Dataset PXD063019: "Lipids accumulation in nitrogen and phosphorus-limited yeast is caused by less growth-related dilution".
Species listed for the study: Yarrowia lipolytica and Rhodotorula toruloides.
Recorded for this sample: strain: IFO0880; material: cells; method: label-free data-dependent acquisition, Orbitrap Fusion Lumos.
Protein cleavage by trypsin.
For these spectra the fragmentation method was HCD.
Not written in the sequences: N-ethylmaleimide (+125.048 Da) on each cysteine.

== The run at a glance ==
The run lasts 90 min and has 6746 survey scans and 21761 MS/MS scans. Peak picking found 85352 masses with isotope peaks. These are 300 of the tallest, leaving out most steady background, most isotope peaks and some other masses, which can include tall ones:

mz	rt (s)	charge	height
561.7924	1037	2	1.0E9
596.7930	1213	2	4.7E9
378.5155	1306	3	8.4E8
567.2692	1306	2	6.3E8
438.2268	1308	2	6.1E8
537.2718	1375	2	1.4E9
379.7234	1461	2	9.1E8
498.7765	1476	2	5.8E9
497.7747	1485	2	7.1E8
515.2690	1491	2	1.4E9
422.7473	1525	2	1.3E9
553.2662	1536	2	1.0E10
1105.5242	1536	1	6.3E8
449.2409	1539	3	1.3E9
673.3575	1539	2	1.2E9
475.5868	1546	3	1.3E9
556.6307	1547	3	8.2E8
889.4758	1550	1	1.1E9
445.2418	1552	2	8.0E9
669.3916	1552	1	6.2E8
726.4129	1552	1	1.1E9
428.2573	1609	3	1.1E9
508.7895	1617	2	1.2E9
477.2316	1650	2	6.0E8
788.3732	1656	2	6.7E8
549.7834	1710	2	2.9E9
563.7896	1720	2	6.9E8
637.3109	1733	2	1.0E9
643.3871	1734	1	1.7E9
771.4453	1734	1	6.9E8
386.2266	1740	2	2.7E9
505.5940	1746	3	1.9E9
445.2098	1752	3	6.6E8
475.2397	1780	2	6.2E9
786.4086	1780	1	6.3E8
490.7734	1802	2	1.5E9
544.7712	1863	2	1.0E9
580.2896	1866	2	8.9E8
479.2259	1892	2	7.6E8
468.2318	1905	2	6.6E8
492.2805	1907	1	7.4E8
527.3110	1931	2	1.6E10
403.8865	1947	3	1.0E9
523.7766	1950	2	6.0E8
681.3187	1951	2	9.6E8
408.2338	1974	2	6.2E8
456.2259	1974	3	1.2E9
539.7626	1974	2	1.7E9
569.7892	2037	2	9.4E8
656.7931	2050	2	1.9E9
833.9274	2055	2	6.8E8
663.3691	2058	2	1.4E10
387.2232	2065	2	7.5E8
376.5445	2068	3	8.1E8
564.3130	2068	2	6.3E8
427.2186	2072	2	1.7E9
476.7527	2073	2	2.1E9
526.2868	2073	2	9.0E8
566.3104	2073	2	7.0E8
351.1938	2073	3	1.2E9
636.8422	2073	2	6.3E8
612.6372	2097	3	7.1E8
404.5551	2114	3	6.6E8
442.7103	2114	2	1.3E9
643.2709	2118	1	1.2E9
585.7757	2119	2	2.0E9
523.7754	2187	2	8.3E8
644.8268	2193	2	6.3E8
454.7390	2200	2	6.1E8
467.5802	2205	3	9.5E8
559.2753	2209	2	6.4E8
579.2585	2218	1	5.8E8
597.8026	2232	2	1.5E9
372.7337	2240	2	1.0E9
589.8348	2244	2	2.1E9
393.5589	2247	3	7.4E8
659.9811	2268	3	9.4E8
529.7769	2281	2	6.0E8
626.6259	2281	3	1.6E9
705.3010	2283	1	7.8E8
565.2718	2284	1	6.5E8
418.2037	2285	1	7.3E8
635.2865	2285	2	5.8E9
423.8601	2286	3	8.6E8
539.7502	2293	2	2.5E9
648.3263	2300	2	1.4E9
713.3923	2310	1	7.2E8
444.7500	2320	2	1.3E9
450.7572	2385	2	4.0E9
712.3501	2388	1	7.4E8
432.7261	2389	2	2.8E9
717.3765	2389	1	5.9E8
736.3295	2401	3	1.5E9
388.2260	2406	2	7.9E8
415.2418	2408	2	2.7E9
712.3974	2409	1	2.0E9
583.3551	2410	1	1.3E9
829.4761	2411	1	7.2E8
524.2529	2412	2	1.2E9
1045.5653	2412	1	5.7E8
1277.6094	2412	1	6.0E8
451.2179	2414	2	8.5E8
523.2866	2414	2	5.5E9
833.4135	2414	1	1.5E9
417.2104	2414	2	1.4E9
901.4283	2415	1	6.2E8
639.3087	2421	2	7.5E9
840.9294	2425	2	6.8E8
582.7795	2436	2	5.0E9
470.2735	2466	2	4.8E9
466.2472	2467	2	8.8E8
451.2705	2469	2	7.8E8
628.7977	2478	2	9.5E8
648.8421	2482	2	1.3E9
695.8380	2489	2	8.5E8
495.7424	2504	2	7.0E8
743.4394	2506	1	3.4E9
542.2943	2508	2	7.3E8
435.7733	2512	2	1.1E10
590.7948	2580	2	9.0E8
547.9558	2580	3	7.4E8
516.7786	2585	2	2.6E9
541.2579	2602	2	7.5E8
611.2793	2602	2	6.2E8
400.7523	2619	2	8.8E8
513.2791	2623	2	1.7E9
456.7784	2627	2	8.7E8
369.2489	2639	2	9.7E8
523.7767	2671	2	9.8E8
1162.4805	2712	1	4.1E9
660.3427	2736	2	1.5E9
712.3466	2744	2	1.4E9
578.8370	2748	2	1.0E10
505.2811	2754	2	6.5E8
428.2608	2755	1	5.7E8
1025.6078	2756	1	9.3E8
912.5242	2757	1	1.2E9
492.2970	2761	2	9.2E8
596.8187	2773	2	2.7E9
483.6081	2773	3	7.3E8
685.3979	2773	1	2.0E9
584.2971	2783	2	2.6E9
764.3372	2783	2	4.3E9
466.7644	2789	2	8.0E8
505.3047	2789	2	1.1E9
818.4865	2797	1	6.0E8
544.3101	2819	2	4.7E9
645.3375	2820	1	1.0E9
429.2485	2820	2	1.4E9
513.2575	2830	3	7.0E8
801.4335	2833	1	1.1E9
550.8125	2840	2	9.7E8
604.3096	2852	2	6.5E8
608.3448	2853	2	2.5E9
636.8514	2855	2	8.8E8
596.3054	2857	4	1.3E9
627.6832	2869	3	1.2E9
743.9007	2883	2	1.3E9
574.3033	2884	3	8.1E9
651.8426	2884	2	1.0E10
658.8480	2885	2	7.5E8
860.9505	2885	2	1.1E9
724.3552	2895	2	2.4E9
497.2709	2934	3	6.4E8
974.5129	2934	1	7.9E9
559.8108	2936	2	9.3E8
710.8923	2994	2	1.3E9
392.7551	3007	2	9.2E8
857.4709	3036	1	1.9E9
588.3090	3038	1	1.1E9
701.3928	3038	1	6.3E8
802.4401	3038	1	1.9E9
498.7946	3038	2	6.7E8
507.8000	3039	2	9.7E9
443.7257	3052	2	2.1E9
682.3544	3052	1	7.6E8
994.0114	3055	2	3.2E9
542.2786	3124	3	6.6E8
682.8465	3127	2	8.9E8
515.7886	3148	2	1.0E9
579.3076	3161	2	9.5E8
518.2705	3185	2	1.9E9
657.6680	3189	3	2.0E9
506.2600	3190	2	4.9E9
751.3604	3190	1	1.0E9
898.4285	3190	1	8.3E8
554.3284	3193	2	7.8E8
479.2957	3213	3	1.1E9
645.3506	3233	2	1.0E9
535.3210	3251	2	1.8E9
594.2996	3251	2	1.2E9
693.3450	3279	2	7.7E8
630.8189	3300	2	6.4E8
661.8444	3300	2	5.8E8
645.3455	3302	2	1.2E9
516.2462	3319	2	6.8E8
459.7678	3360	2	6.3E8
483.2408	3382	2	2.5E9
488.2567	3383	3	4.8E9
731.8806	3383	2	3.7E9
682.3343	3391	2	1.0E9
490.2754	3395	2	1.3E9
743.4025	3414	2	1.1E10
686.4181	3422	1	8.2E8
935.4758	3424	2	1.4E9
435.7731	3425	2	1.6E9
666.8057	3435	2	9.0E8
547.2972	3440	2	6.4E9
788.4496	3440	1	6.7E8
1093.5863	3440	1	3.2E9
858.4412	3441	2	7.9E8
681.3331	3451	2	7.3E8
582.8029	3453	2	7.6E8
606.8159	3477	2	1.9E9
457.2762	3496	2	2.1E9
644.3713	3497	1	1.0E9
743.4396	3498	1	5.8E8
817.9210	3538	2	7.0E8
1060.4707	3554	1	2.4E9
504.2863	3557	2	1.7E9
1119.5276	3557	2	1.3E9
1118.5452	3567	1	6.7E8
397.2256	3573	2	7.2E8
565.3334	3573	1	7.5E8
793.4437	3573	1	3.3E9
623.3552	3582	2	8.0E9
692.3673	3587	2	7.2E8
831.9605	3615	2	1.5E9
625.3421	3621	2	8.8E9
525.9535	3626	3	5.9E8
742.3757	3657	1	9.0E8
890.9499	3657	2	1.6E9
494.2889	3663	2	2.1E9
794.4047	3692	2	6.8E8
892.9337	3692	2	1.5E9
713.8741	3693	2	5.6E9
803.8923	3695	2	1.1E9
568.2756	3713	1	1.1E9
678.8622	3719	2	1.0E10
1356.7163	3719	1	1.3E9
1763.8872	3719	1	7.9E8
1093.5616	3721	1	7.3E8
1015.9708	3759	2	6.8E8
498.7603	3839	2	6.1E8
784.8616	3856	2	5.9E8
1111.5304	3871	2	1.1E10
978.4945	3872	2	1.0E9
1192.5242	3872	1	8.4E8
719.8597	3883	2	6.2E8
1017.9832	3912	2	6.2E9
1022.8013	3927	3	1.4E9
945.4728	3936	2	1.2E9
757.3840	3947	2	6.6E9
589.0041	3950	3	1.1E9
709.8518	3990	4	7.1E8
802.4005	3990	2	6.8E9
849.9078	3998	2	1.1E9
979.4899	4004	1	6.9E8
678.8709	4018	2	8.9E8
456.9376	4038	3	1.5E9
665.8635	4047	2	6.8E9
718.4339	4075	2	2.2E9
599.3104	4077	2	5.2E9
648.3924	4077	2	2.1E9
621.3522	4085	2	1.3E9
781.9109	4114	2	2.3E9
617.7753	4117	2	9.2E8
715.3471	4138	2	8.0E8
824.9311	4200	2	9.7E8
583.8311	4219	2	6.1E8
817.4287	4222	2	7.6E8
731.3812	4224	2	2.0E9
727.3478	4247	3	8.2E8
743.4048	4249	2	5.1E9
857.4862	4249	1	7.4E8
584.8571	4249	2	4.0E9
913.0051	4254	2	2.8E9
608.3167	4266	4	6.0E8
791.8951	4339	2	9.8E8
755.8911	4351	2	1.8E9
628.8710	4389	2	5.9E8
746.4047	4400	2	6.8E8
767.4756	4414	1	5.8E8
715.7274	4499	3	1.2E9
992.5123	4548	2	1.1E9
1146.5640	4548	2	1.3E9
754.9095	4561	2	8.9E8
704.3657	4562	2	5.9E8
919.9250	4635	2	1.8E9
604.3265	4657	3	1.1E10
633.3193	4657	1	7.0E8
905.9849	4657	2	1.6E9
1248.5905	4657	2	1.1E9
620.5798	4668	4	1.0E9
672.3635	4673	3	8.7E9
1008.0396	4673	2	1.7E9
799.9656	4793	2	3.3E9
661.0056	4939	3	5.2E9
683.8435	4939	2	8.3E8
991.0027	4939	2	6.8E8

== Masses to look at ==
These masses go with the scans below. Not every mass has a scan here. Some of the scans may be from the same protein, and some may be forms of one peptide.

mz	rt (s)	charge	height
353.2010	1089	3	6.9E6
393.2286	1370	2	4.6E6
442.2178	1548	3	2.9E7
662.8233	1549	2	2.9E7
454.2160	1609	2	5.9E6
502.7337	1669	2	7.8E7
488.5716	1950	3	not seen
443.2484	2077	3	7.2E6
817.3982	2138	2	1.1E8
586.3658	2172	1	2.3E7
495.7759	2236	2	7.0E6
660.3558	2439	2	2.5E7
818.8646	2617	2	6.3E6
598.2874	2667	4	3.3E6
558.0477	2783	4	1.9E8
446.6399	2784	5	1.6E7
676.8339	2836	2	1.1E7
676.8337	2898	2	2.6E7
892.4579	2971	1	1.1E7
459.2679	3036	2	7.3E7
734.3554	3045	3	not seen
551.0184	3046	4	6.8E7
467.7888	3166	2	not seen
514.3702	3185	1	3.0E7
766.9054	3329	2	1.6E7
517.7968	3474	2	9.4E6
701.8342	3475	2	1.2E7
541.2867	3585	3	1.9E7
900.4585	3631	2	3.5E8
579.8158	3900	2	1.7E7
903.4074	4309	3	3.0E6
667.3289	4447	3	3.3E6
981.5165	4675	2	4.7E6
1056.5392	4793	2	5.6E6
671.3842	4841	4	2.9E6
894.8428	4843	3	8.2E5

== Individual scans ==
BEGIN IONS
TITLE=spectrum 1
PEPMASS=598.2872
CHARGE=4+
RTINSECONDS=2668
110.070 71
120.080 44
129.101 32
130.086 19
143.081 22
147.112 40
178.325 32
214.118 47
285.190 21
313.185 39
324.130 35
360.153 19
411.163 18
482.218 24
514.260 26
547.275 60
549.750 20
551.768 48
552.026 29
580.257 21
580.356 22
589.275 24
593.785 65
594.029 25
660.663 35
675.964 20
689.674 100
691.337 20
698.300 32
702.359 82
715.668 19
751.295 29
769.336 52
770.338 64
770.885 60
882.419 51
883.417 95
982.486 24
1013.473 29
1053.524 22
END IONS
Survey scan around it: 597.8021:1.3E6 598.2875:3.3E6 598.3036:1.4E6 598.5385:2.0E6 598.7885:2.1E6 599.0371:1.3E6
Ions assigned:
ion	m/z
y1 +K	147.112
y13 2+	702.359
y14 2+ +H	770.885
y14 3+	514.260
y15 3+ +V	547.275
y18 3+ +PNE	660.663
y19 3+ +S	689.674
y20 4+ +H	551.768
b3 +DAH	324.130
b4 +S	411.163
b7 +PNE	751.295
b19 2+	1013.473
y1-H2O	129.101
y1-NH3	130.086
b15-NH3 2+	770.338
prec-H2O 4+	593.785
prec-NH3 4+	594.029
Imm-H	110.070
Imm-F	120.080
Matches:
  DAHSPNEVHSAGRPTCALGFAK (confidence 90%)
From: 5-aminolevulinate synthase (FGENESH: predicted gene_1.272, A0A0K3CB84)

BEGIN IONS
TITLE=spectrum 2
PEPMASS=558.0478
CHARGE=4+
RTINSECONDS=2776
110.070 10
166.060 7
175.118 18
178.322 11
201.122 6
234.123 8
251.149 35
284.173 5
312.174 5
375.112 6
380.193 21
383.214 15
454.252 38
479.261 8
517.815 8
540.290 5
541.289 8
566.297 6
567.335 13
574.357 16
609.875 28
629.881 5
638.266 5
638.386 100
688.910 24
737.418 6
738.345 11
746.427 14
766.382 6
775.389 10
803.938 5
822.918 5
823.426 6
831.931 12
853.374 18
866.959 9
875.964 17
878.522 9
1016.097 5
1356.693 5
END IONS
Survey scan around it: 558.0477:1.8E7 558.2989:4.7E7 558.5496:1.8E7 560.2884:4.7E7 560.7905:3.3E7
Ions assigned:
ion	m/z
y1 +R	175.118
y2 +H	312.174
y3 +A	383.214
y4 +A	454.252
y5 +L	567.335
y5 2+	284.173
y8 +PTL	878.522
y9 2+ +R	517.815
y10 2+ +L	574.357
y11 2+ +A	609.875
y12 2+ +G	638.386
y13 2+ +T	688.910
y14 2+ +D	746.427
y15 2+ +D	803.938
y17 2+ +SG	875.964
b2 +LH	251.149
b3 +E	380.193
b4 +V	479.261
b5 +S	566.297
b7 +GD	738.345
b8 +D	853.374
b15 2+	775.389
b16 2+ +L	831.931
y12-NH3 2+	629.881
y14-H2O 2+	737.418
y17-H2O 2+	866.959
b15-H2O 2+	766.382
b16-H2O 2+	822.918
int(SGDD)	375.112
Imm-H	110.070
b16-H2O 2+ isotope	823.426
Matches:
  LHEVSGDDTGALRPTLLAAHR (confidence 99%)
From: 26S proteasome non-ATPase regulatory subunit 3 (AAT19DRAFT_11805, A0A2S9ZVL0)

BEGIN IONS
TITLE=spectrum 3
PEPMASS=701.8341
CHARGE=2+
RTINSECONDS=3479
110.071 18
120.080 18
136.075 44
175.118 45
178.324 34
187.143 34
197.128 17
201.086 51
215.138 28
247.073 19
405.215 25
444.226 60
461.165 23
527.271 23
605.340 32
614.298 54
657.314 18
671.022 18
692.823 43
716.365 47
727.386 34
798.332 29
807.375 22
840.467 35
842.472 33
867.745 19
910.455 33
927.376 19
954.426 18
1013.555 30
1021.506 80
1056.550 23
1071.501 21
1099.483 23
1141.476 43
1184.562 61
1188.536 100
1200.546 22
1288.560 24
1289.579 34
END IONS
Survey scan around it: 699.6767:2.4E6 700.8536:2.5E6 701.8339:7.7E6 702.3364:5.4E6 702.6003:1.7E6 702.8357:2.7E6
Ions assigned:
ion	m/z
y7	798.332
y8 +R	954.426
y10 +SF	1188.536
y11 +T	1289.579
b2 +IT	215.138
b5 +SFR	605.340
b9	1021.506
b10 +Y	1184.562
b11 2+ +E	657.314
y2-H2O	201.086
b2-H2O	197.128
a2	187.143
prec-H2O 2+	692.823
Imm-F	120.080
Imm-Y	136.075
Matches:
  ITSFRPGFDYEA (confidence 99%)
From: 5-aminolevulinate synthase (FGENESH: predicted gene_1.272, A0A0K3CB84)

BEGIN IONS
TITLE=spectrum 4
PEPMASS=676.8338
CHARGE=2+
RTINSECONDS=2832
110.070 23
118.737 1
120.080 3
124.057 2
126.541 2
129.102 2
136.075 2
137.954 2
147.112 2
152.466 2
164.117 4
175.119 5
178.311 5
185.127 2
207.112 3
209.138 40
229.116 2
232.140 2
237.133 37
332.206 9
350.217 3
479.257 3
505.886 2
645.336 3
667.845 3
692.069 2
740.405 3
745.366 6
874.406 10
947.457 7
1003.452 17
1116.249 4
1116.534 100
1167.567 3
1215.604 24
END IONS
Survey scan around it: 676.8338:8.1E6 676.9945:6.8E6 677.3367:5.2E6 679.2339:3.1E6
Ions assigned:
ion	m/z
y1 +R	175.119
y2 +G	232.140
y6	745.366
y7 +E	874.406
y8 +E	1003.452
y9 +L	1116.534
y10 +V	1215.604
b2 +HV	237.133
b3 +L	350.217
b4 +E	479.257
b3-H2O	332.206
a2	209.138
int(LA)	185.127
Imm-H	110.070
Matches:
  HVLEECLATGR (confidence 99%)
From: BY PROTMAP: gi|472581860|gb|EMS19575.1| long-chain acyl-CoA synthetase [Rhodosporidium toruloides NP11] gi|647402599|emb|CDR48832.1| RHTO0S20e02344g1_1 [Rhodosporidium toruloides] (FGENESH: predicted gene_15.100, A0A0K3CPQ0)

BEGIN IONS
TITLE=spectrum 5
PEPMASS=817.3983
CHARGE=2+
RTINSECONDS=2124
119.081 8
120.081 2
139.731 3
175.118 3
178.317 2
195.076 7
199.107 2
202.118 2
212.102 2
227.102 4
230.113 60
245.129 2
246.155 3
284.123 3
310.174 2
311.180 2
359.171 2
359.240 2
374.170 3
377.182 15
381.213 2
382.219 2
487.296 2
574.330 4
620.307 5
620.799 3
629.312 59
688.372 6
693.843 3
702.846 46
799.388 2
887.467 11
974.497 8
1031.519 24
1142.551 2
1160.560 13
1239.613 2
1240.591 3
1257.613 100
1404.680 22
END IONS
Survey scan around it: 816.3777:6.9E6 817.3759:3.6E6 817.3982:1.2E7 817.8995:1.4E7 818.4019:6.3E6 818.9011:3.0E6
Ions assigned:
ion	m/z
y1 +R	175.118
y2 +A	246.155
y3 +L	359.240
y4 +Q	487.296
y5 +S	574.330
y6 +N	688.372
y8 +AQ	887.467
y9 +S	974.497
y10 +G	1031.519
y11 +E	1160.560
y12 +P	1257.613
y12 2+	629.312
y13 +F	1404.680
y13 2+	702.846
b2 +TQ	230.113
b3 +F	377.182
y11-H2O	1142.551
y12-H2O	1239.613
y12-NH3	1240.591
y12-H2O 2+	620.307
y12-NH3 2+	620.799
y13-H2O 2+	693.843
b2-H2O	212.102
b3-H2O	359.171
a2	202.118
int(PE-CO)	199.107
int(PE)	227.102
int(FP)	245.129
int(PEG)	284.123
int(FPE)	374.170
Imm-F	120.081
Matches:
  TQFPEGSAQNSQLAR (confidence 99%)
From: 26S proteasome non-ATPase regulatory subunit 3 (AAT19DRAFT_11805, A0A2S9ZVL0)

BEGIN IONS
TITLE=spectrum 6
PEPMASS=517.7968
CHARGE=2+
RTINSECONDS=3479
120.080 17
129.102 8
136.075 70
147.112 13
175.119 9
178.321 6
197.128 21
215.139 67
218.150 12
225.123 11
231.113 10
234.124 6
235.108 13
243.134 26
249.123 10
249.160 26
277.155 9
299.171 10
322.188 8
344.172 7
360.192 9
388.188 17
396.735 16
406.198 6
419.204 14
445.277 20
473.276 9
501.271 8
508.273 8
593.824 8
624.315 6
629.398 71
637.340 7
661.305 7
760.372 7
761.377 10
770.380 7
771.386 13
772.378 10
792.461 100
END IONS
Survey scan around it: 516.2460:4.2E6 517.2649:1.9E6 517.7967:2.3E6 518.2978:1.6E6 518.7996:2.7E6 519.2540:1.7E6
Ions assigned:
ion	m/z
y1 +K	147.112
y2 +A	218.150
y4 +NL	445.277
y6 +IA	629.398
y7 +Y	792.461
y7 2+	396.735
b2 +EL	243.134
b3 +Y	406.198
y1-H2O	129.102
b2-H2O	225.123
b3-H2O	388.188
b4-H2O	501.271
a2	215.139
int(LY-CO)	249.160
int(LY)	277.155
int(IAN)	299.171
Imm-Y	136.075
Matches:
  ELYIANLAK (confidence 98%)
From: U4/U6 snRNA-associated-splicing factor PRP24 (AAT19DRAFT_11173, A0A2S9ZXG1)

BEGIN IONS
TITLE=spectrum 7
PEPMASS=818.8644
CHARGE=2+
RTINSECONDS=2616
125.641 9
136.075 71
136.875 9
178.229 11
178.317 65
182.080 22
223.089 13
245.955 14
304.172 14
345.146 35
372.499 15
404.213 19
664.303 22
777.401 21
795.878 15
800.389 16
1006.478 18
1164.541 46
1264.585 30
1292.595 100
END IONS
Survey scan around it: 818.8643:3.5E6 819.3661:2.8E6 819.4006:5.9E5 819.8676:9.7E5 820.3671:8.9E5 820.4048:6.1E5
Ions assigned:
ion	m/z
y1 +Y	182.080
y2 +Y	345.146
b5	664.303
b6 +L	777.401
b8 +ND	1006.478
b10 +SA	1164.541
b11 +Q	1292.595
Imm-Y	136.075
Matches:
  SREYQLNDSAQYY (confidence 99%)
From: RHTO0S06e10704g1_1 (RHTO0S_06e10704g, A0A061B3D4)

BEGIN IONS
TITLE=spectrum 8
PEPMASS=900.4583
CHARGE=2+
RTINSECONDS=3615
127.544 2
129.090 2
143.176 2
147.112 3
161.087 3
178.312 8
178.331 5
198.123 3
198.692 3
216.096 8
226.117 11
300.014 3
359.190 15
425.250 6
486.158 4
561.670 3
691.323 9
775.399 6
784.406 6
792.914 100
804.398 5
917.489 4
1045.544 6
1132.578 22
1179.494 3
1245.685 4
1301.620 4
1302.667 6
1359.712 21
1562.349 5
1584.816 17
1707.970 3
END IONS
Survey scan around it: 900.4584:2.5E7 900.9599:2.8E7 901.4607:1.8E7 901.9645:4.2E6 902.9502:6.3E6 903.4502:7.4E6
Ions assigned:
ion	m/z
y1 +K	147.112
y3 +PD	359.190
y7	691.323
y8 +L	804.398
y9 +L	917.489
y10 +Q	1045.544
y11 +S	1132.578
y13 +GI	1302.667
y14 +G	1359.712
y16 +PQ	1584.816
y16 2+	792.914
b2 +SQ	216.096
y16-NH3 2+	784.406
int(QP-CO)	198.123
int(QP)	226.117
Matches:
  SQPQGGISQLLSSSAPDK (confidence 99%)
From: RHTO0S05e03752g1_1 (RHTO0S_05e03752g, A0A061ATH2)

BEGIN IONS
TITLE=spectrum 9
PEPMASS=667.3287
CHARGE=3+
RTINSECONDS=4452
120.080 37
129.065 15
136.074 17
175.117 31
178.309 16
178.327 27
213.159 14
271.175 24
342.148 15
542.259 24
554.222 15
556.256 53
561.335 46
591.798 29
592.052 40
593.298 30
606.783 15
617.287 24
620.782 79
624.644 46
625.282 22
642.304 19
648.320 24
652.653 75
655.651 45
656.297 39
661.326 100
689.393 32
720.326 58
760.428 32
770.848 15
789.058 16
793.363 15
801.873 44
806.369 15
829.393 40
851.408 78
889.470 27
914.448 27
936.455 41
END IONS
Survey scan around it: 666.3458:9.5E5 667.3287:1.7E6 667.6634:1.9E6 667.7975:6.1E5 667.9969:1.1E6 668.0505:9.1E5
Ions assigned:
ion	m/z
y1 +R	175.117
y5	561.335
y6 +Q	689.393
y7 +A	760.428
y8 +E	889.470
y14 2+	801.873
y15 2+ +V	851.408
y17 2+ +GI	936.455
y17 3+	624.644
y18 3+ +A	648.320
b2 +GA	129.065
y14-NH3 2+	793.363
prec-H2O 3+	661.326
Imm-F	120.080
Matches:
  GAGIVQFATVEEAQTAITR and a calcium ion in place of two protons (+37.947 Da), position not fixed by the fragments (confidence 40%)
From: RRM domain-containing protein (AAT19DRAFT_12053, A0A2T0AF58), if the peptide is right

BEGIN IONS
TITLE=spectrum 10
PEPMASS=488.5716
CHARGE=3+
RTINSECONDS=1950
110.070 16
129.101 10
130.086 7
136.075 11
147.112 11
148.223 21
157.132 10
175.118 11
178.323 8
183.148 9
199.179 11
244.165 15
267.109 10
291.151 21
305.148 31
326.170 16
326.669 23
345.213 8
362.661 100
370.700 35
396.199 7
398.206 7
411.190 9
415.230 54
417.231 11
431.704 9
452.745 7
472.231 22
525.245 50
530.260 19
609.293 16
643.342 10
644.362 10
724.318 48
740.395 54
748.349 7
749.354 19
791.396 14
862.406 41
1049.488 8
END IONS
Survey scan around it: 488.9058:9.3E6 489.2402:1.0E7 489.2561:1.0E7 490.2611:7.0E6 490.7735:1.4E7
Ions assigned:
ion	m/z
y1 +K	147.112
y4 +PNG	415.230
y5 +D	530.260
y6 +L	643.342
y7 +P	740.395
y7 2+	370.700
b3 +RWE	472.231
b4 +H	609.293
b4 2+	305.148
b5 +D	724.318
b5 2+	362.661
b6 2+ +P	411.190
b8 +LD	1049.488
b8 2+	525.245
y1-H2O	129.101
y1-NH3	130.086
y4-NH3	398.206
int(EH)	267.109
int(DPL)	326.170
Imm-H	110.070
Matches:
  RWEHDPLDPNGK (confidence 99%)
From: JmjC domain-containing histone demethylation protein 1 (RHTO0S_06e00386g, A0A061AUH2)

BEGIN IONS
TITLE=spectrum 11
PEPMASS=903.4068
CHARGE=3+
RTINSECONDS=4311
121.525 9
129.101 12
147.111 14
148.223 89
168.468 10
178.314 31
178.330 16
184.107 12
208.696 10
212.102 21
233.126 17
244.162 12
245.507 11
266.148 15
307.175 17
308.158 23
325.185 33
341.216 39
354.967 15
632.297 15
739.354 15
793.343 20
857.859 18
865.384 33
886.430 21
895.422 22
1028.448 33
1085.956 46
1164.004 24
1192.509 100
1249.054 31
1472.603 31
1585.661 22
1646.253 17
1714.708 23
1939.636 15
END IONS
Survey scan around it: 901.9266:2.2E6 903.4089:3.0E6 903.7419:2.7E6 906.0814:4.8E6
Ions assigned:
ion	m/z
y1 +K	147.111
y5	739.354
y6 +F	886.430
y10	1472.603
y11 +L	1585.661
y11 2+	793.343
y12 +E	1714.708
y12 2+	857.859
y16 2+	1028.448
y17 2+ +D	1085.956
y19 2+ +GV	1164.004
y20 2+ +G	1192.509
y21 2+ +L	1249.054
y22 3+ +P	865.384
b2 +NP	212.102
b3 +L	325.185
b10	895.422
y1-H2O	129.101
b3-H2O	307.175
b3-NH3	308.158
a2	184.107
Matches:
  NPLGGVDGNAVELDDCQFHQCVK (confidence 99%)
From: BY PROTMAP: gi|814542916|emb|CEQ39947.1| SPOSA6832_01515, partial [Sporidiobolus salmonicolor] (FGENESH: predicted gene_7.278, A0A0K3CHE6)

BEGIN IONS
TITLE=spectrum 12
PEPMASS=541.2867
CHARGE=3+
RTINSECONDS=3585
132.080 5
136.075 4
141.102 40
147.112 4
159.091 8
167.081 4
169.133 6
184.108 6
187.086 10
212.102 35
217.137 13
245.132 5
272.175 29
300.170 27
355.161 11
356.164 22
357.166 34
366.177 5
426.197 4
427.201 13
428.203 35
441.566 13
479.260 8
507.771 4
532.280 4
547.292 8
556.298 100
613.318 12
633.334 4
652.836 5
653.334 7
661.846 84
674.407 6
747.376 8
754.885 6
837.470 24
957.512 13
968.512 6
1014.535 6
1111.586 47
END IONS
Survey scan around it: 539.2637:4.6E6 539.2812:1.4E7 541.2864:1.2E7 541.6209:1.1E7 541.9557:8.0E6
Ions assigned:
ion	m/z
y1 +K	147.112
y5	633.334
y6 +N	747.376
y8 +PL	957.512
y8 2+	479.260
y9 +G	1014.535
y9 2+	507.771
y10 +P	1111.586
y10 2+	556.298
y11 2+ +N	613.318
y12 2+ +P	661.846
y12 3+	441.566
y13 2+ +W	754.885
b2 +IW	300.170
y10-H2O 2+	547.292
y12-H2O 2+	652.836
y12-NH3 2+	653.334
a2	272.175
int(PN-CO)	184.108
int(PN)	212.102
int(PNPG)	366.177
Imm-W	159.091
Matches:
  IWPNPGPLNTTFHK (confidence 99%)
From: Mitochondrial inner membrane protease subunit (Rt10032_c01g0177, A0A511K737)

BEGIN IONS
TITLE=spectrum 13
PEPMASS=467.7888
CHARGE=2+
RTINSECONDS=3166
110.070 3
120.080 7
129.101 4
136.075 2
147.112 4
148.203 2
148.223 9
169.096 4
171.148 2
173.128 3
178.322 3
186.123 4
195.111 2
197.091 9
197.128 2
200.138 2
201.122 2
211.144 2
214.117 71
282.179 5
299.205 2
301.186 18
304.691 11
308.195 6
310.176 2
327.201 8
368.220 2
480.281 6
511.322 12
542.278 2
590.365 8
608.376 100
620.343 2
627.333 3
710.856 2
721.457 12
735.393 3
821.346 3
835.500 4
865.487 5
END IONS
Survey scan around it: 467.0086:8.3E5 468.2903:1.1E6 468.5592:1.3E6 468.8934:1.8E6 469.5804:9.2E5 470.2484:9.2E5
Ions assigned:
ion	m/z
y1 +K	147.112
y3 +PG	301.186
y5 +PL	511.322
y6 +P	608.376
y6 2+	304.691
y7 +I	721.457
y8 +N	835.500
b2 +VN	214.117
b3 +I	327.201
y1-H2O	129.101
b2-NH3	197.091
b3-NH3	310.176
a2	186.123
a3	299.205
int(PP)	195.111
int(IP)	211.144
int(IPP)	308.195
Matches:
  VNIPPLPGK (confidence 99%)
From: Sorting nexin-3 (RHTO0S_18e03158g, A0A061BKW6)

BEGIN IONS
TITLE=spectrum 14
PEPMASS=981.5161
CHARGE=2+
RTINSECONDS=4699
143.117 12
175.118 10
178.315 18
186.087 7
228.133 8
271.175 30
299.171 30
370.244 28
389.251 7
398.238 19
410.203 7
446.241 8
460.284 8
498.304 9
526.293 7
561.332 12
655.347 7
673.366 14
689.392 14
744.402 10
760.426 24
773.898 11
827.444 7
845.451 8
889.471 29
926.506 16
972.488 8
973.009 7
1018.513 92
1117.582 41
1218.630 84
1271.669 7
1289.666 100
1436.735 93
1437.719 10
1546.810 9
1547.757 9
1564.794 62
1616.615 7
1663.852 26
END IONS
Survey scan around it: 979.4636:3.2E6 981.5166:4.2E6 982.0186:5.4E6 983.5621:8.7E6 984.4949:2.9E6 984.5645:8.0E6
Ions assigned:
ion	m/z
y1 +R	175.118
y3 +IT	389.251
y4 +A	460.284
y5 +T	561.332
y6 +Q	689.392
y7 +A	760.426
y8 +E	889.471
y9 +E	1018.513
y10 +V	1117.582
y11 +T	1218.630
y12 +A	1289.666
y13 +F	1436.735
y14 +Q	1564.794
y15 +V	1663.852
b3 +GAG	186.087
b4 +I	299.171
b5 +V	398.238
b6 +Q	526.293
b7 +F	673.366
b8 +A	744.402
b9 +T	845.451
y14-NH3	1547.757
y14-H2O 2+	773.898
b9-H2O	827.444
b10-H2O	926.506
a4	271.175
a5	370.244
a6	498.304
prec-NH3 2+	973.009
int(VQ)	228.133
int(VQFA)	446.241
Matches:
  GAGIVQFATVEEAQTAITR (confidence 99%)
From: RRM domain-containing protein (AAT19DRAFT_12053, A0A2T0AF58)

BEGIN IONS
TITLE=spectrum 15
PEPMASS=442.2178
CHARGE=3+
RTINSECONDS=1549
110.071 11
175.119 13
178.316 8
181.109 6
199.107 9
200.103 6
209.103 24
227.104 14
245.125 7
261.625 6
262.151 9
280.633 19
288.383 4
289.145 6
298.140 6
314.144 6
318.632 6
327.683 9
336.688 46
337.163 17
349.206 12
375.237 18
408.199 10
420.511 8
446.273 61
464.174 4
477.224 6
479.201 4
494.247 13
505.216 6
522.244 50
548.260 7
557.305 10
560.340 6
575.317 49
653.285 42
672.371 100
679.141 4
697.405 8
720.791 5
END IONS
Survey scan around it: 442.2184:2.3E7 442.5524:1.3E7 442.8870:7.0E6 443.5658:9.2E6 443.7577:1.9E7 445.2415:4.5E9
Ions assigned:
ion	m/z
y1 +R	175.119
y2 +S	262.151
y3 +I	375.237
y4 +A	446.273
y5 +E	575.317
y6 +P	672.371
y6 2+	336.688
b2 +AH	209.103
b3 +Q	337.163
b4 +A	408.199
b5 +N	522.244
b5 2+	261.625
b6 +M	653.285
y2-NH3	245.125
y5-H2O	557.305
y6-H2O 2+	327.683
b5-NH3	505.216
b6-NH3 2+	318.632
a2	181.109
a5	494.247
int(PE-CO)	199.107
int(QA)	200.103
int(PE)	227.104
int(PEA)	298.140
int(QAN)	314.144
Imm-H	110.071
Matches:
  AHQANMPEAISR (confidence 99%)
From: N(6)-L-threonylcarbamoyladenine synthase (AAT19DRAFT_15241, A0A2T0A6M2)

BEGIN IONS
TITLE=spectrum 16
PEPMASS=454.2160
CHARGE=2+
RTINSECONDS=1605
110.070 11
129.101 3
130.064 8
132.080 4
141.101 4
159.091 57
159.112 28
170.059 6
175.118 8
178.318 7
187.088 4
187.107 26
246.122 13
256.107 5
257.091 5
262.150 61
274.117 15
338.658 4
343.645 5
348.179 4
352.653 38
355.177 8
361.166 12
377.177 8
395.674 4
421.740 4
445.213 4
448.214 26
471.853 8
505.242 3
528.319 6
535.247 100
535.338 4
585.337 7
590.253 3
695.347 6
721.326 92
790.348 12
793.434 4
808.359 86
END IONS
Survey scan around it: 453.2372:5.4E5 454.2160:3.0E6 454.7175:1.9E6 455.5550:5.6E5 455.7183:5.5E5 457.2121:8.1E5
Ions assigned:
ion	m/z
y1 +R	175.118
y2 +S	262.150
y3 +D	377.177
y4 +A	448.214
y5 +S	535.247
y6 +W	721.326
y6 2+	361.166
y7 +S	808.359
b2 +VS	187.107
y6-NH3 2+	352.653
y7-H2O	790.348
y7-H2O 2+	395.674
b3-H2O	355.177
a2	159.112
prec-H2O 2+	445.213
int(SW-CO)	246.122
int(SW-H2O)	256.107
int(SW)	274.117
Imm-W	159.091
Matches:
  VSWSADSR (confidence 99%)
From: WD40-repeat-containing domain protein (AAT19DRAFT_10239, A0A2T0A070)

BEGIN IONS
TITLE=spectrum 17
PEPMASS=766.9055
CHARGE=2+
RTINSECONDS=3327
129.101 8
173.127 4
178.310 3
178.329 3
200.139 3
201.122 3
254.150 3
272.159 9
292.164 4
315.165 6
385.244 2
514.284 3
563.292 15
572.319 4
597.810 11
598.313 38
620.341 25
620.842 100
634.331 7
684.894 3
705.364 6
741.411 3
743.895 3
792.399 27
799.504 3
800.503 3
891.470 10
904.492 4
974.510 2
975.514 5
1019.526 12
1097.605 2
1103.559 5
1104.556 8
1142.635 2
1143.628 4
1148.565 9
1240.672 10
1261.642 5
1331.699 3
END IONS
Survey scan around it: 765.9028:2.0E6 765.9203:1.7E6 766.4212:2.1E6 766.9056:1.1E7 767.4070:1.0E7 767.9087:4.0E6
Ions assigned:
ion	m/z
y4	563.292
y5 +A	634.331
y6 +A	705.364
y7 +S	792.399
y8 +V	891.470
y9 +Q	1019.526
y10 +E	1148.565
y11 +L	1261.642
b3 +SAL	272.159
b4 +L	385.244
b5 +E	514.284
b7 +QV	741.411
b3-H2O	254.150
int(QVS)	315.165
Matches:
  SALLEQVSAAPYQR (confidence 99%)
From: U4/U6 snRNA-associated-splicing factor PRP24 (AAT19DRAFT_11173, A0A2S9ZXG1)

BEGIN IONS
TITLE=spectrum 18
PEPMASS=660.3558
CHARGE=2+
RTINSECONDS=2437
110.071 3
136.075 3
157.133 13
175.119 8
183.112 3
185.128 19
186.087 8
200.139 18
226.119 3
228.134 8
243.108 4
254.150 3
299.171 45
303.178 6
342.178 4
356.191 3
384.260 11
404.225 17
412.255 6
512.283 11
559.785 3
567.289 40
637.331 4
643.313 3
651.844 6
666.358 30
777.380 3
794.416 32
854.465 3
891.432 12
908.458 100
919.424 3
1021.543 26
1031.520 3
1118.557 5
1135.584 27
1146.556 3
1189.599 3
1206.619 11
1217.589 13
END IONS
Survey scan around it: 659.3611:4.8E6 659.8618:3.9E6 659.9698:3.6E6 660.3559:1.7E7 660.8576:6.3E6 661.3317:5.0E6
Ions assigned:
ion	m/z
y1 +R	175.119
y2 +Q	303.178
y3 +T	404.225
y4 +Y	567.289
y5 +V	666.358
y6 +Q	794.416
y7 +N	908.458
y8 +I	1021.543
y9 +N	1135.584
y10 +A	1206.619
b2 +IA	185.128
b3 +N	299.171
b4 +I	412.255
y7-NH3	891.432
y9-NH3	1118.557
y9-NH3 2+	559.785
y10-NH3	1189.599
b6-NH3	637.331
a2	157.133
a4	384.260
prec-NH3 2+	651.844
int(AN)	186.087
int(NI-CO)	200.139
int(NI)	228.134
int(NQ)	243.108
int(NIN)	342.178
int(INQ)	356.191
Imm-Y	136.075
Matches:
  IANINQVYTQR (confidence 99%)
From: Proteasome subunit alpha type (AAT19DRAFT_14178, A0A2T0AB00)

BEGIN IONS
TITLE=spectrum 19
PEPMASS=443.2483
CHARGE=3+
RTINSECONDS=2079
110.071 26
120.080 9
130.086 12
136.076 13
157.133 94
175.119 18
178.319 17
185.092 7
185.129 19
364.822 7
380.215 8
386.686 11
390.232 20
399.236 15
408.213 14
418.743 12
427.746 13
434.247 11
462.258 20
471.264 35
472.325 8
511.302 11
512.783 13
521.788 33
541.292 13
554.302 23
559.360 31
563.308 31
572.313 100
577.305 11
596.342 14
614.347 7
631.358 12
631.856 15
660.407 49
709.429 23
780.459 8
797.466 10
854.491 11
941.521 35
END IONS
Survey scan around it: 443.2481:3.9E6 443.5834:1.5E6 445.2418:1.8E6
Ions assigned:
ion	m/z
y1 +R	175.119
y4 +LAI	472.325
y5 +S	559.360
y6 +T	660.407
y7 +H	797.466
y7 2+	399.236
y8 +G	854.491
y8 2+	427.746
y9 +S	941.521
y9 2+	471.264
y10 2+ +T	521.788
y11 2+ +T	572.313
b2 +AI	185.129
y7-H2O 2+	390.232
y8-H2O 2+	418.743
y9-H2O 2+	462.258
y10-H2O 2+	512.783
y11-H2O 2+	563.308
a2	157.133
Imm-H	110.071
Matches:
  AITTSGHTSLAIR (confidence 99%)
From: Proteasome subunit alpha type (AAT19DRAFT_14178, A0A2T0AB00)

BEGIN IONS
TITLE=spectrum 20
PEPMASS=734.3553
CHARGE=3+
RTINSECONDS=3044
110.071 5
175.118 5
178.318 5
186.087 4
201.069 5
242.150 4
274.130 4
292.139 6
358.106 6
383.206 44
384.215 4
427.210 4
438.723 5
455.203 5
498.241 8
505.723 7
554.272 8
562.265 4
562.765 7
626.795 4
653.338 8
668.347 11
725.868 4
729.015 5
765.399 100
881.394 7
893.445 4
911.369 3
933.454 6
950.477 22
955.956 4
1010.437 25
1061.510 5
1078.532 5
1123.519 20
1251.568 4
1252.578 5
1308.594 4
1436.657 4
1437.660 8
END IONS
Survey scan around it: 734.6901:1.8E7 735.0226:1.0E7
Ions assigned:
ion	m/z
y1 +R	175.118
y4 +DHA	498.241
y6 +GI	668.347
y7 +P	765.399
y7 2+	383.206
y8 +Q	893.445
y9 +G	950.477
y10 +Q	1078.532
b3 +GPH	292.139
b4 +Y	455.203
b5 +V	554.272
b6 +V	653.338
b7 +C	881.394
b8 +E	1010.437
b8 2+	505.723
b9 +L	1123.519
b9 2+	562.265
b10 +Q	1251.568
b11 +G	1308.594
b12 +Q	1436.657
y8-NH3 2+	438.723
y9-NH3	933.454
y10-NH3	1061.510
b3-H2O	274.130
a4	427.210
int(QG)	186.087
int(LQ)	242.150
int(CE)	358.106
Imm-H	110.071
b10 isotope	1252.578
Matches:
  GPHYVVCELQGQPGIDHAR (confidence 99%)
From: RHTO0S05e03752g1_1 (RHTO0S_05e03752g, A0A061ATH2)

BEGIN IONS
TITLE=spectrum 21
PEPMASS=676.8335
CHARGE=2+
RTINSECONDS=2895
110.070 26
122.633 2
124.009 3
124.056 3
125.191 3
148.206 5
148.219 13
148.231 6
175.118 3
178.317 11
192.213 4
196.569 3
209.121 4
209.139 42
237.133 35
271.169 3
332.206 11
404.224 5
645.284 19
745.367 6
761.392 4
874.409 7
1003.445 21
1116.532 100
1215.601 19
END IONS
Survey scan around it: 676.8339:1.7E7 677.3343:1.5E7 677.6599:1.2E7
Same precursor as scan 4. Shared peaks include that scan's b2, y1, y6, y7, y8, y9 and y10.
Ions assigned:
ion	m/z
y1 +R	175.118
y4 +ATG	404.224
y6 +CL	745.367
y7 +E	874.409
y8 +E	1003.445
y9 +L	1116.532
y10 +V	1215.601
b2 +HV	237.133
b3-H2O	332.206
a2	209.139
Imm-H	110.070
Matches:
  HVLEECLATGR (confidence 99%)
From: BY PROTMAP: gi|472581860|gb|EMS19575.1| long-chain acyl-CoA synthetase [Rhodosporidium toruloides NP11] gi|647402599|emb|CDR48832.1| RHTO0S20e02344g1_1 [Rhodosporidium toruloides] (FGENESH: predicted gene_15.100, A0A0K3CPQ0)

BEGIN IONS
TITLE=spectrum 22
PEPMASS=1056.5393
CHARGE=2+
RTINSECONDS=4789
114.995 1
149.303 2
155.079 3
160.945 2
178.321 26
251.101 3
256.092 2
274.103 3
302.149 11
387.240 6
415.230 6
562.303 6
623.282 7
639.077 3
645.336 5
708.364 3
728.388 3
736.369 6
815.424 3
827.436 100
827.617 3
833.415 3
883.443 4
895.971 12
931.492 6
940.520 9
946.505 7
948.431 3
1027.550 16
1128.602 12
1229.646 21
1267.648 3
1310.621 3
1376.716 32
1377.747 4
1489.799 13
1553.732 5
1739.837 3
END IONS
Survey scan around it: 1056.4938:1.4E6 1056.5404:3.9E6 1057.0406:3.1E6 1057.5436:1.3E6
Ions assigned:
ion	m/z
y9	827.436
y10 +I	940.520
y11 +S	1027.550
y12 +T	1128.602
y13 +T	1229.646
y14 +F	1376.716
y15 +I	1489.799
y18 2+ +PGF	895.971
y19 2+ +A	931.492
b2 +SY	251.101
b6	623.282
b7 +I	736.369
int(PGF)	302.149
int(PGFI)	415.230
int(PGFIF)	562.303
Matches:
  SYAPGFIFTTSIPPSTAAGAR (confidence 90%)
From: 5-aminolevulinate synthase (FGENESH: predicted gene_1.272, A0A0K3CB84)

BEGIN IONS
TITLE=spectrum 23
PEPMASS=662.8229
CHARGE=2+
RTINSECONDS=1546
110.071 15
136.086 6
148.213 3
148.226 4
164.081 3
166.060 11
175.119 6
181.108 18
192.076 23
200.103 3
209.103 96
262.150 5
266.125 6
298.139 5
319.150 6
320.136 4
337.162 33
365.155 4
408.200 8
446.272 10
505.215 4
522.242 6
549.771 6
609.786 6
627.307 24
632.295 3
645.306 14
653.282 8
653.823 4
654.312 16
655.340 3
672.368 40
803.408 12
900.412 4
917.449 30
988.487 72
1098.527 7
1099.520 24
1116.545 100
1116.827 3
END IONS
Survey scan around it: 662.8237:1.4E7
Same neutral mass as scan 15, at another charge and at about the same time. Recurring here: that scan's b3, b4, b5, b6, y1, y2, y4 and y6.
Ions assigned:
ion	m/z
y1 +R	175.119
y2 +S	262.150
y4 +AI	446.272
y6 +PE	672.368
y7 +M	803.408
y8 +N	917.449
y9 +A	988.487
y10 +Q	1116.545
y11 2+ +H	627.307
b2 +AH	209.103
b3 +Q	337.162
b4 +A	408.200
b5 +N	522.242
b6 +M	653.282
y6-NH3	655.340
y10-H2O	1098.527
y10-NH3	1099.520
y10-H2O 2+	549.771
b3-H2O	319.150
b3-NH3	320.136
b5-NH3	505.215
a2	181.108
prec-H2O 2+	653.823
prec-NH3 2+	654.312
int(QA)	200.103
int(HQ)	266.125
int(PEA)	298.139
Imm-H	110.071
Matches:
  AHQANMPEAISR (confidence 99%)
From: N(6)-L-threonylcarbamoyladenine synthase (AAT19DRAFT_15241, A0A2T0A6M2)

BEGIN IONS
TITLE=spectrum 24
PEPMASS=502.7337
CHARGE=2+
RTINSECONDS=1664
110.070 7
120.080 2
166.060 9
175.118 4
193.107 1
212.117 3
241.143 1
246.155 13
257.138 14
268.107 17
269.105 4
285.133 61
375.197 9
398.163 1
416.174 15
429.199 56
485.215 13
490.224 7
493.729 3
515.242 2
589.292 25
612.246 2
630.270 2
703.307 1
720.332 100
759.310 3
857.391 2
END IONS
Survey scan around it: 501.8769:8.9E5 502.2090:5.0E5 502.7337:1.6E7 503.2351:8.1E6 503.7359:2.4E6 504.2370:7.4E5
Ions assigned:
ion	m/z
y1 +R	175.118
y2 +A	246.155
y3 +E	375.197
y4 +D	490.224
y5 +V	589.292
y6 +M	720.332
y7 +H	857.391
y7 2+	429.199
b2 +FH	285.133
b3 +M	416.174
b4 +V	515.242
b5 +D	630.270
b6 +E	759.310
y6-NH3	703.307
b3-H2O	398.163
a2	257.138
prec-H2O 2+	493.729
int(HM)	269.105
Imm-H	110.070
Imm-F	120.080
Matches:
  FHMVDEAR (confidence 99%)
From: U4/U6 snRNA-associated-splicing factor PRP24 (AAT19DRAFT_11173, A0A2S9ZXG1)

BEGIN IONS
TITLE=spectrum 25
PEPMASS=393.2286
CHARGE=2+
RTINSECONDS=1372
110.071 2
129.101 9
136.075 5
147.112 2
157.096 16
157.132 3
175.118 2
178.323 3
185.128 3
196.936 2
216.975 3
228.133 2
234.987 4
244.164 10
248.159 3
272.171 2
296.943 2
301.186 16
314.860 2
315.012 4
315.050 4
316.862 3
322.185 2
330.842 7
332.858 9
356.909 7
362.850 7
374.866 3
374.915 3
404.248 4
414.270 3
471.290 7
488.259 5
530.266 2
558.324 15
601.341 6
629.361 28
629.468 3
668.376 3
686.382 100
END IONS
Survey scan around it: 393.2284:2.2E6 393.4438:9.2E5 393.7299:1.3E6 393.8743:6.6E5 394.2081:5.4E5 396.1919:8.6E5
Ions assigned:
ion	m/z
y1 +K	147.112
y2 +P	244.164
y3 +G	301.186
y4 +L	414.270
y5 +G	471.290
y6 +S	558.324
y7 +A	629.361
y8 +G	686.382
b2 +VG	157.096
b3 +A	228.133
y8-H2O	668.376
a2	129.101
Matches:
  VGASGLGPK (confidence 99%)
From: Mitochondrial PGP phosphatase-domain containing protein (AAT19DRAFT_10900, A0A2S9ZYD4)

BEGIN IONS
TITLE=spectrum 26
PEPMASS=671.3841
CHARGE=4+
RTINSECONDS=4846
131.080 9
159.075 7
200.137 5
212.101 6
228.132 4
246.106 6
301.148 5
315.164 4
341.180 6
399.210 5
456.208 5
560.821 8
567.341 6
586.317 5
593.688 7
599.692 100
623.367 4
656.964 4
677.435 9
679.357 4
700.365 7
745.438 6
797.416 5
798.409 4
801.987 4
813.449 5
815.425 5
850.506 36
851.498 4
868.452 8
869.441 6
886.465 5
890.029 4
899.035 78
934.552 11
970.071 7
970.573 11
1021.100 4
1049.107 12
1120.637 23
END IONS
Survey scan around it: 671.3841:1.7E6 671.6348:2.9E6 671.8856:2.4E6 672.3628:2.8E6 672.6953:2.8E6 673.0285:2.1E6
Ions assigned:
ion	m/z
y6	700.365
y7 +I	813.449
y10 +PPI	1120.637
y10 2+	560.821
y13 2+ +LQK	745.438
y14 2+ +I	801.987
y15 2+ +P	850.506
y15 3+	567.341
y16 2+ +P	899.035
y16 3+	599.692
y17 2+ +A	934.552
y17 3+	623.367
y18 2+ +A	970.071
y20 2+ +GT	1049.107
b2 +SA	159.075
b3 +S	246.106
b6 +LNL	586.317
b9 +GTA	815.425
b10 +A	886.465
y16-H2O 2+	890.029
b4-H2O	341.180
b5-NH3	456.208
b9-H2O	797.416
b10-H2O	868.452
b10-NH3	869.441
a2	131.080
int(LN-CO)	200.137
int(LN)	228.132
int(GTAA)	301.148
int(SLN)	315.164
int(PPILQK)	677.435
y18 2+ isotope	970.573
Matches:
  SASLNLGTAAPPILQKPPIISELSHK (confidence 90%)
From: START domain-containing protein (AAT19DRAFT_12206, A0A2T0AFL1)

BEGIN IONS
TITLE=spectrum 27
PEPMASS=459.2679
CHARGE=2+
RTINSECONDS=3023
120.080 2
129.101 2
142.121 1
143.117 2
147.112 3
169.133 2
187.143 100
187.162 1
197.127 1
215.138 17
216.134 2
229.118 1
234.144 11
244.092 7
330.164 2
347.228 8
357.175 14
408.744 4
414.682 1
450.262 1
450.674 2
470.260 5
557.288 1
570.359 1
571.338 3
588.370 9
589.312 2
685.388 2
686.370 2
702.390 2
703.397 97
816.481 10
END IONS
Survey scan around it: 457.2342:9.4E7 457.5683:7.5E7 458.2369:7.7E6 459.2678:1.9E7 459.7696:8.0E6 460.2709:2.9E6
Ions assigned:
ion	m/z
y1 +K	147.112
y2 +S	234.144
y3 +L	347.228
y5 +QL	588.370
y6 +D	703.397
y7 +L	816.481
y7 2+	408.744
b2 +TL	215.138
b3 +D	330.164
y1-H2O	129.101
y2-H2O	216.134
y5-H2O	570.359
y5-NH3	571.338
y6-H2O	685.388
y6-NH3	686.370
b2-H2O	197.127
a2	187.143
prec-H2O 2+	450.262
int(LD)	229.118
int(DQ)	244.092
int(LDQ)	357.175
int(LDQL)	470.260
Matches:
  TLDQLLSK (confidence 99%)
From: 26S proteasome non-ATPase regulatory subunit 3 (AAT19DRAFT_11805, A0A2S9ZVL0)

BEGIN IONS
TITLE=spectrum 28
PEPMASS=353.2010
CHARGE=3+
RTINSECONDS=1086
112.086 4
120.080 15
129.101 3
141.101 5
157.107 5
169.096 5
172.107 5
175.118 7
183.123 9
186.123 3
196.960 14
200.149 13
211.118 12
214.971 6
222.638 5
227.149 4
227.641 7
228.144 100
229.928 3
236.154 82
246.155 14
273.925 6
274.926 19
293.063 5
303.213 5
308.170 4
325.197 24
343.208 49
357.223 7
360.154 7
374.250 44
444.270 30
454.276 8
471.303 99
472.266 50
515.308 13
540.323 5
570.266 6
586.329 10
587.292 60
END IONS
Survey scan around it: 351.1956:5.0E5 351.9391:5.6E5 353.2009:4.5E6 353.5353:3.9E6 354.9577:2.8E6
Ions assigned:
ion	m/z
y2 +RK	303.213
y3 +A	374.250
y4 +P	471.303
y4 2+	236.154
y5 +D	586.329
b2 +RA	228.144
b3 +P	325.197
b4 +F	472.266
b5 +D	587.292
y1-H2O	129.101
y3-NH3	357.223
y4-NH3	454.276
y4-NH3 2+	227.641
b2-NH3	211.118
b3-NH3	308.170
b5-NH3	570.266
a2	200.149
a4	444.270
int(AP-CO)	141.101
int(AP)	169.096
int(PFD)	360.154
Imm-R-NH3	112.086
Imm-F	120.080
Matches:
  RAPFDPARK (confidence 99%)
From: RRM domain-containing protein (AAT19DRAFT_12053, A0A2T0AF58)

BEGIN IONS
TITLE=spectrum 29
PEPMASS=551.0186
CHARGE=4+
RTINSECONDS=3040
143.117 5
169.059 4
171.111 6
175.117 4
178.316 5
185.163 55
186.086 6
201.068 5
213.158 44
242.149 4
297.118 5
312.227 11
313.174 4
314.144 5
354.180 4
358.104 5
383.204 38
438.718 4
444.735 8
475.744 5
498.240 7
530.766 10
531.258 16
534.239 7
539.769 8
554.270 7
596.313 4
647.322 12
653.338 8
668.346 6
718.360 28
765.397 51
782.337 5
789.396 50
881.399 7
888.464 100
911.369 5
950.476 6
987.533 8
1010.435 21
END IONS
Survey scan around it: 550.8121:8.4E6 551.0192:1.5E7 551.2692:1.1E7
The same neutral mass as scan 20, in a different charge state and at about the same time. Recurring here: that scan's b7, b8, y1, y4, y6, y7, y7 2+ and y9.
Ions assigned:
ion	m/z
y1 +R	175.117
y4 +DHA	498.240
y6 +GI	668.346
y7 +P	765.397
y7 2+	383.204
y9 +GQ	950.476
y9 2+	475.744
y10 2+ +Q	539.769
y11 2+ +L	596.313
b5	554.270
b6 +V	653.338
b7 +C	881.399
b8 +E	1010.435
y8-NH3 2+	438.718
y10-H2O 2+	530.766
y10-NH3 2+	531.258
int(QGQ)	314.144
Matches:
  GPHYVVCELQGQPGIDHAR (confidence 99%)
From: RHTO0S05e03752g1_1 (RHTO0S_05e03752g, A0A061ATH2)
Probably co-isolated: LVVAAIEEEK, charge 2, m/z 550.81; its peaks: b2 213.158, b3 312.227, y4 534.239, y5 647.322, y6 718.360, y7 789.396, y8 888.464, y9 987.533

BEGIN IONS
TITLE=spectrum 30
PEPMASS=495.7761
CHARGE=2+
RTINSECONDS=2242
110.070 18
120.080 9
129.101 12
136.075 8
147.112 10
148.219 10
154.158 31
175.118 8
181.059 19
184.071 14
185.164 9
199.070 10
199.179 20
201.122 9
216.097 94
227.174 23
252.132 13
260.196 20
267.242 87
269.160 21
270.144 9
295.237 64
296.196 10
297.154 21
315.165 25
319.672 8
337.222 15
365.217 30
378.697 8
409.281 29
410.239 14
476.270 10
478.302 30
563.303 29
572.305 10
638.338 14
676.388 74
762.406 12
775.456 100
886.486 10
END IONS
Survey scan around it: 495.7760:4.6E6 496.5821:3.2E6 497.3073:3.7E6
Ions assigned:
ion	m/z
y1 +K	147.112
y2 +L	260.196
y4 +TD	476.270
y5 +S	563.303
y6 +L	676.388
y7 +V	775.456
b2 +SQ	216.097
b3 +V	315.165
y1-H2O	129.101
y8-NH3	886.486
b2-NH3	199.070
b3-H2O	297.154
b4-H2O	410.239
int(LS)	201.122
Matches:
  SQVLSTDLK (confidence 99%)
From: Proteasome subunit alpha type (AAT19DRAFT_14178, A0A2T0AB00)

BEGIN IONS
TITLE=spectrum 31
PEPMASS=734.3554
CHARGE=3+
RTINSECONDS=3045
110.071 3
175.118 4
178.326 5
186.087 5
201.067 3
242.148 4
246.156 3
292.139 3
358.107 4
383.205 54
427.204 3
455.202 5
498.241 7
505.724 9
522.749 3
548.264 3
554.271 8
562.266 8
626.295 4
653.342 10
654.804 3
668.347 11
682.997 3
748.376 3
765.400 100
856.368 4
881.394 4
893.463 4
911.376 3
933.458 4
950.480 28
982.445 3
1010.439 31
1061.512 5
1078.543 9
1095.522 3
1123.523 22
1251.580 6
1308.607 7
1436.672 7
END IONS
Same precursor as scan 20 and at about the same time. The peaks in common include that scan's y1, y4, y6, y7, y7 2+, y8, y9 and y10.
Ions assigned:
ion	m/z
y1 +R	175.118
y2 +A	246.156
y4 +DH	498.241
y6 +GI	668.347
y7 +P	765.400
y7 2+	383.205
y8 +Q	893.463
y9 +G	950.480
y10 +Q	1078.543
y17 3+	682.997
b3 +GPH	292.139
b4 +Y	455.202
b5 +V	554.271
b6 +V	653.342
b7 +C	881.394
b8 +E	1010.439
b8 2+	505.724
b9 +L	1123.523
b9 2+	562.266
b10 +Q	1251.580
b10 2+	626.295
b11 +G	1308.607
b11 2+	654.804
b12 +Q	1436.672
y7-NH3	748.376
y9-NH3	933.458
y10-NH3	1061.512
a8	982.445
a9	1095.522
int(QG)	186.087
int(LQ)	242.148
int(CE)	358.107
Imm-H	110.071
Matches:
  GPHYVVCELQGQPGIDHAR (confidence 99%)
From: RHTO0S05e03752g1_1 (RHTO0S_05e03752g, A0A061ATH2)

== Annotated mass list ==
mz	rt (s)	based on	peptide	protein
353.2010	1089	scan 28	RAPFDPARK	RRM domain-containing protein (A0A2T0AF58)
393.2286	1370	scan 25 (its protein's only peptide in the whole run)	VGASGLGPK	Mitochondrial PGP phosphatase-domain containing protein (A0A2S9ZYD4) (rests on one peptide)
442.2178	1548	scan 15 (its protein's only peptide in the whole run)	AHQANMPEAISR	N(6)-L-threonylcarbamoyladenine synthase (A0A2T0A6M2) (rests on one peptide)
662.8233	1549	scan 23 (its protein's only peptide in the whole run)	AHQANMPEAISR	N(6)-L-threonylcarbamoyladenine synthase (A0A2T0A6M2) (rests on one peptide)
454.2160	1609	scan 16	VSWSADSR	WD40-repeat-containing domain protein (A0A2T0A070)
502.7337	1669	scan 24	FHMVDEAR	U4/U6 snRNA-associated-splicing factor PRP24 (A0A2S9ZXG1)
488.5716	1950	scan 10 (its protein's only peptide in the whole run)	RWEHDPLDPNGK	JmjC domain-containing histone demethylation protein 1 (A0A061AUH2) (rests on one peptide)
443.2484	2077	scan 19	AITTSGHTSLAIR	Proteasome subunit alpha type (A0A2T0AB00)
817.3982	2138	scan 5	TQFPEGSAQNSQLAR	26S proteasome non-ATPase regulatory subunit 3 (A0A2S9ZVL0)
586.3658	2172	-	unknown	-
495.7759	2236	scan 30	SQVLSTDLK	Proteasome subunit alpha type (A0A2T0AB00)
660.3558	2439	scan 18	IANINQVYTQR	Proteasome subunit alpha type (A0A2T0AB00)
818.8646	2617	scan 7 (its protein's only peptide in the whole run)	SREYQLNDSAQYY	RHTO0S06e10704g1_1 (A0A061B3D4) (rests on one peptide)
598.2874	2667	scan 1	DAHSPNEVHSAGRPTCALGFAK	5-aminolevulinate synthase (A0A0K3CB84)
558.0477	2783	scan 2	LHEVSGDDTGALRPTLLAAHR	26S proteasome non-ATPase regulatory subunit 3 (A0A2S9ZVL0)
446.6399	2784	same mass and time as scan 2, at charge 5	LHEVSGDDTGALRPTLLAAHR	26S proteasome non-ATPase regulatory subunit 3 (A0A2S9ZVL0)
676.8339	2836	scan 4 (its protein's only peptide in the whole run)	HVLEECLATGR	BY PROTMAP: gi|472581860|gb|EMS19575.1| long-chain acyl-CoA synthetase [Rhodosporidium toruloides NP11] gi|647402599|emb|CDR48832.1| RHTO0S20e02344g1_1 [Rhodosporidium toruloides] (A0A0K3CPQ0) (rests on one peptide)
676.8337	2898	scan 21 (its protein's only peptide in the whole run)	HVLEECLATGR	BY PROTMAP: gi|472581860|gb|EMS19575.1| long-chain acyl-CoA synthetase [Rhodosporidium toruloides NP11] gi|647402599|emb|CDR48832.1| RHTO0S20e02344g1_1 [Rhodosporidium toruloides] (A0A0K3CPQ0) (rests on one peptide)
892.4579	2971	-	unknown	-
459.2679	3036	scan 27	TLDQLLSK	26S proteasome non-ATPase regulatory subunit 3 (A0A2S9ZVL0)
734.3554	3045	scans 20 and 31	GPHYVVCELQGQPGIDHAR	RHTO0S05e03752g1_1 (A0A061ATH2)
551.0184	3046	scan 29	GPHYVVCELQGQPGIDHAR	RHTO0S05e03752g1_1 (A0A061ATH2)
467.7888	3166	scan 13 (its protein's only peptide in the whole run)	VNIPPLPGK	Sorting nexin-3 (A0A061BKW6) (rests on one peptide)
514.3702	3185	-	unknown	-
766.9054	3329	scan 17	SALLEQVSAAPYQR	U4/U6 snRNA-associated-splicing factor PRP24 (A0A2S9ZXG1)
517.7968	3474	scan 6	ELYIANLAK	U4/U6 snRNA-associated-splicing factor PRP24 (A0A2S9ZXG1)
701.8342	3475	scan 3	ITSFRPGFDYEA	5-aminolevulinate synthase (A0A0K3CB84)
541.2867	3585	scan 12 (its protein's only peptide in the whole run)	IWPNPGPLNTTFHK	Mitochondrial inner membrane protease subunit (A0A511K737) (rests on one peptide)
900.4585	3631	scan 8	SQPQGGISQLLSSSAPDK	RHTO0S05e03752g1_1 (A0A061ATH2)
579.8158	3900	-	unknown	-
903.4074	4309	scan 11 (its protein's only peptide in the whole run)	NPLGGVDGNAVELDDCQFHQCVK	BY PROTMAP: gi|814542916|emb|CEQ39947.1| SPOSA6832_01515, partial [Sporidiobolus salmonicolor] (A0A0K3CHE6) (rests on one peptide)
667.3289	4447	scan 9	GAGIVQFATVEEAQTAITR plus a calcium ion in place of two protons (+37.947 Da), site not determined (only a guess)	RRM domain-containing protein (A0A2T0AF58), if the peptide is right
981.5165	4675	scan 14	GAGIVQFATVEEAQTAITR	RRM domain-containing protein (A0A2T0AF58)
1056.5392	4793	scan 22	SYAPGFIFTTSIPPSTAAGAR	5-aminolevulinate synthase (A0A0K3CB84)
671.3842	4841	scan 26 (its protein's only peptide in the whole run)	SASLNLGTAAPPILQKPPIISELSHK	START domain-containing protein (A0A2T0AFL1) (rests on one peptide)
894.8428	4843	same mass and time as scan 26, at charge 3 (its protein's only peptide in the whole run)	SASLNLGTAAPPILQKPPIISELSHK	START domain-containing protein (A0A2T0AFL1) (rests on one peptide)

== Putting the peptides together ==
- Scans 1, 3 and 22: 3 peptides of 5-aminolevulinate synthase (FGENESH: predicted gene_1.272, A0A0K3CB84). These scans cover residues 137-158, 161-172 and 445-465 of its 646 residues.
- Scans 2, 5 and 27: 3 peptides of 26S proteasome non-ATPase regulatory subunit 3 (AAT19DRAFT_11805, A0A2S9ZVL0). These scans cover residues 205-212, 220-240 and 278-292 of its 565 residues.
- Scans 6, 17 and 24: 3 peptides of U4/U6 snRNA-associated-splicing factor PRP24 (AAT19DRAFT_11173, A0A2S9ZXG1). These scans cover residues 14-27, 454-461 and 788-796 of its 1049 residues.
- Scans 8, 20, 29 and 31: 2 peptides of RHTO0S05e03752g1_1 (RHTO0S_05e03752g, A0A061ATH2). These scans cover residues 24-41 and 575-593 of its 602 residues.
- Scans 14 and 28: 2 peptides of RRM domain-containing protein (AAT19DRAFT_12053, A0A2T0AF58). These scans cover residues 96-104 and 451-469 of its 520 residues. Scan 9 may belong here too.
- Scans 18, 19 and 30: 3 peptides of Proteasome subunit alpha type (AAT19DRAFT_14178, A0A2T0AB00). These scans cover residues 28-40, 115-125 and 201-209 of its 249 residues.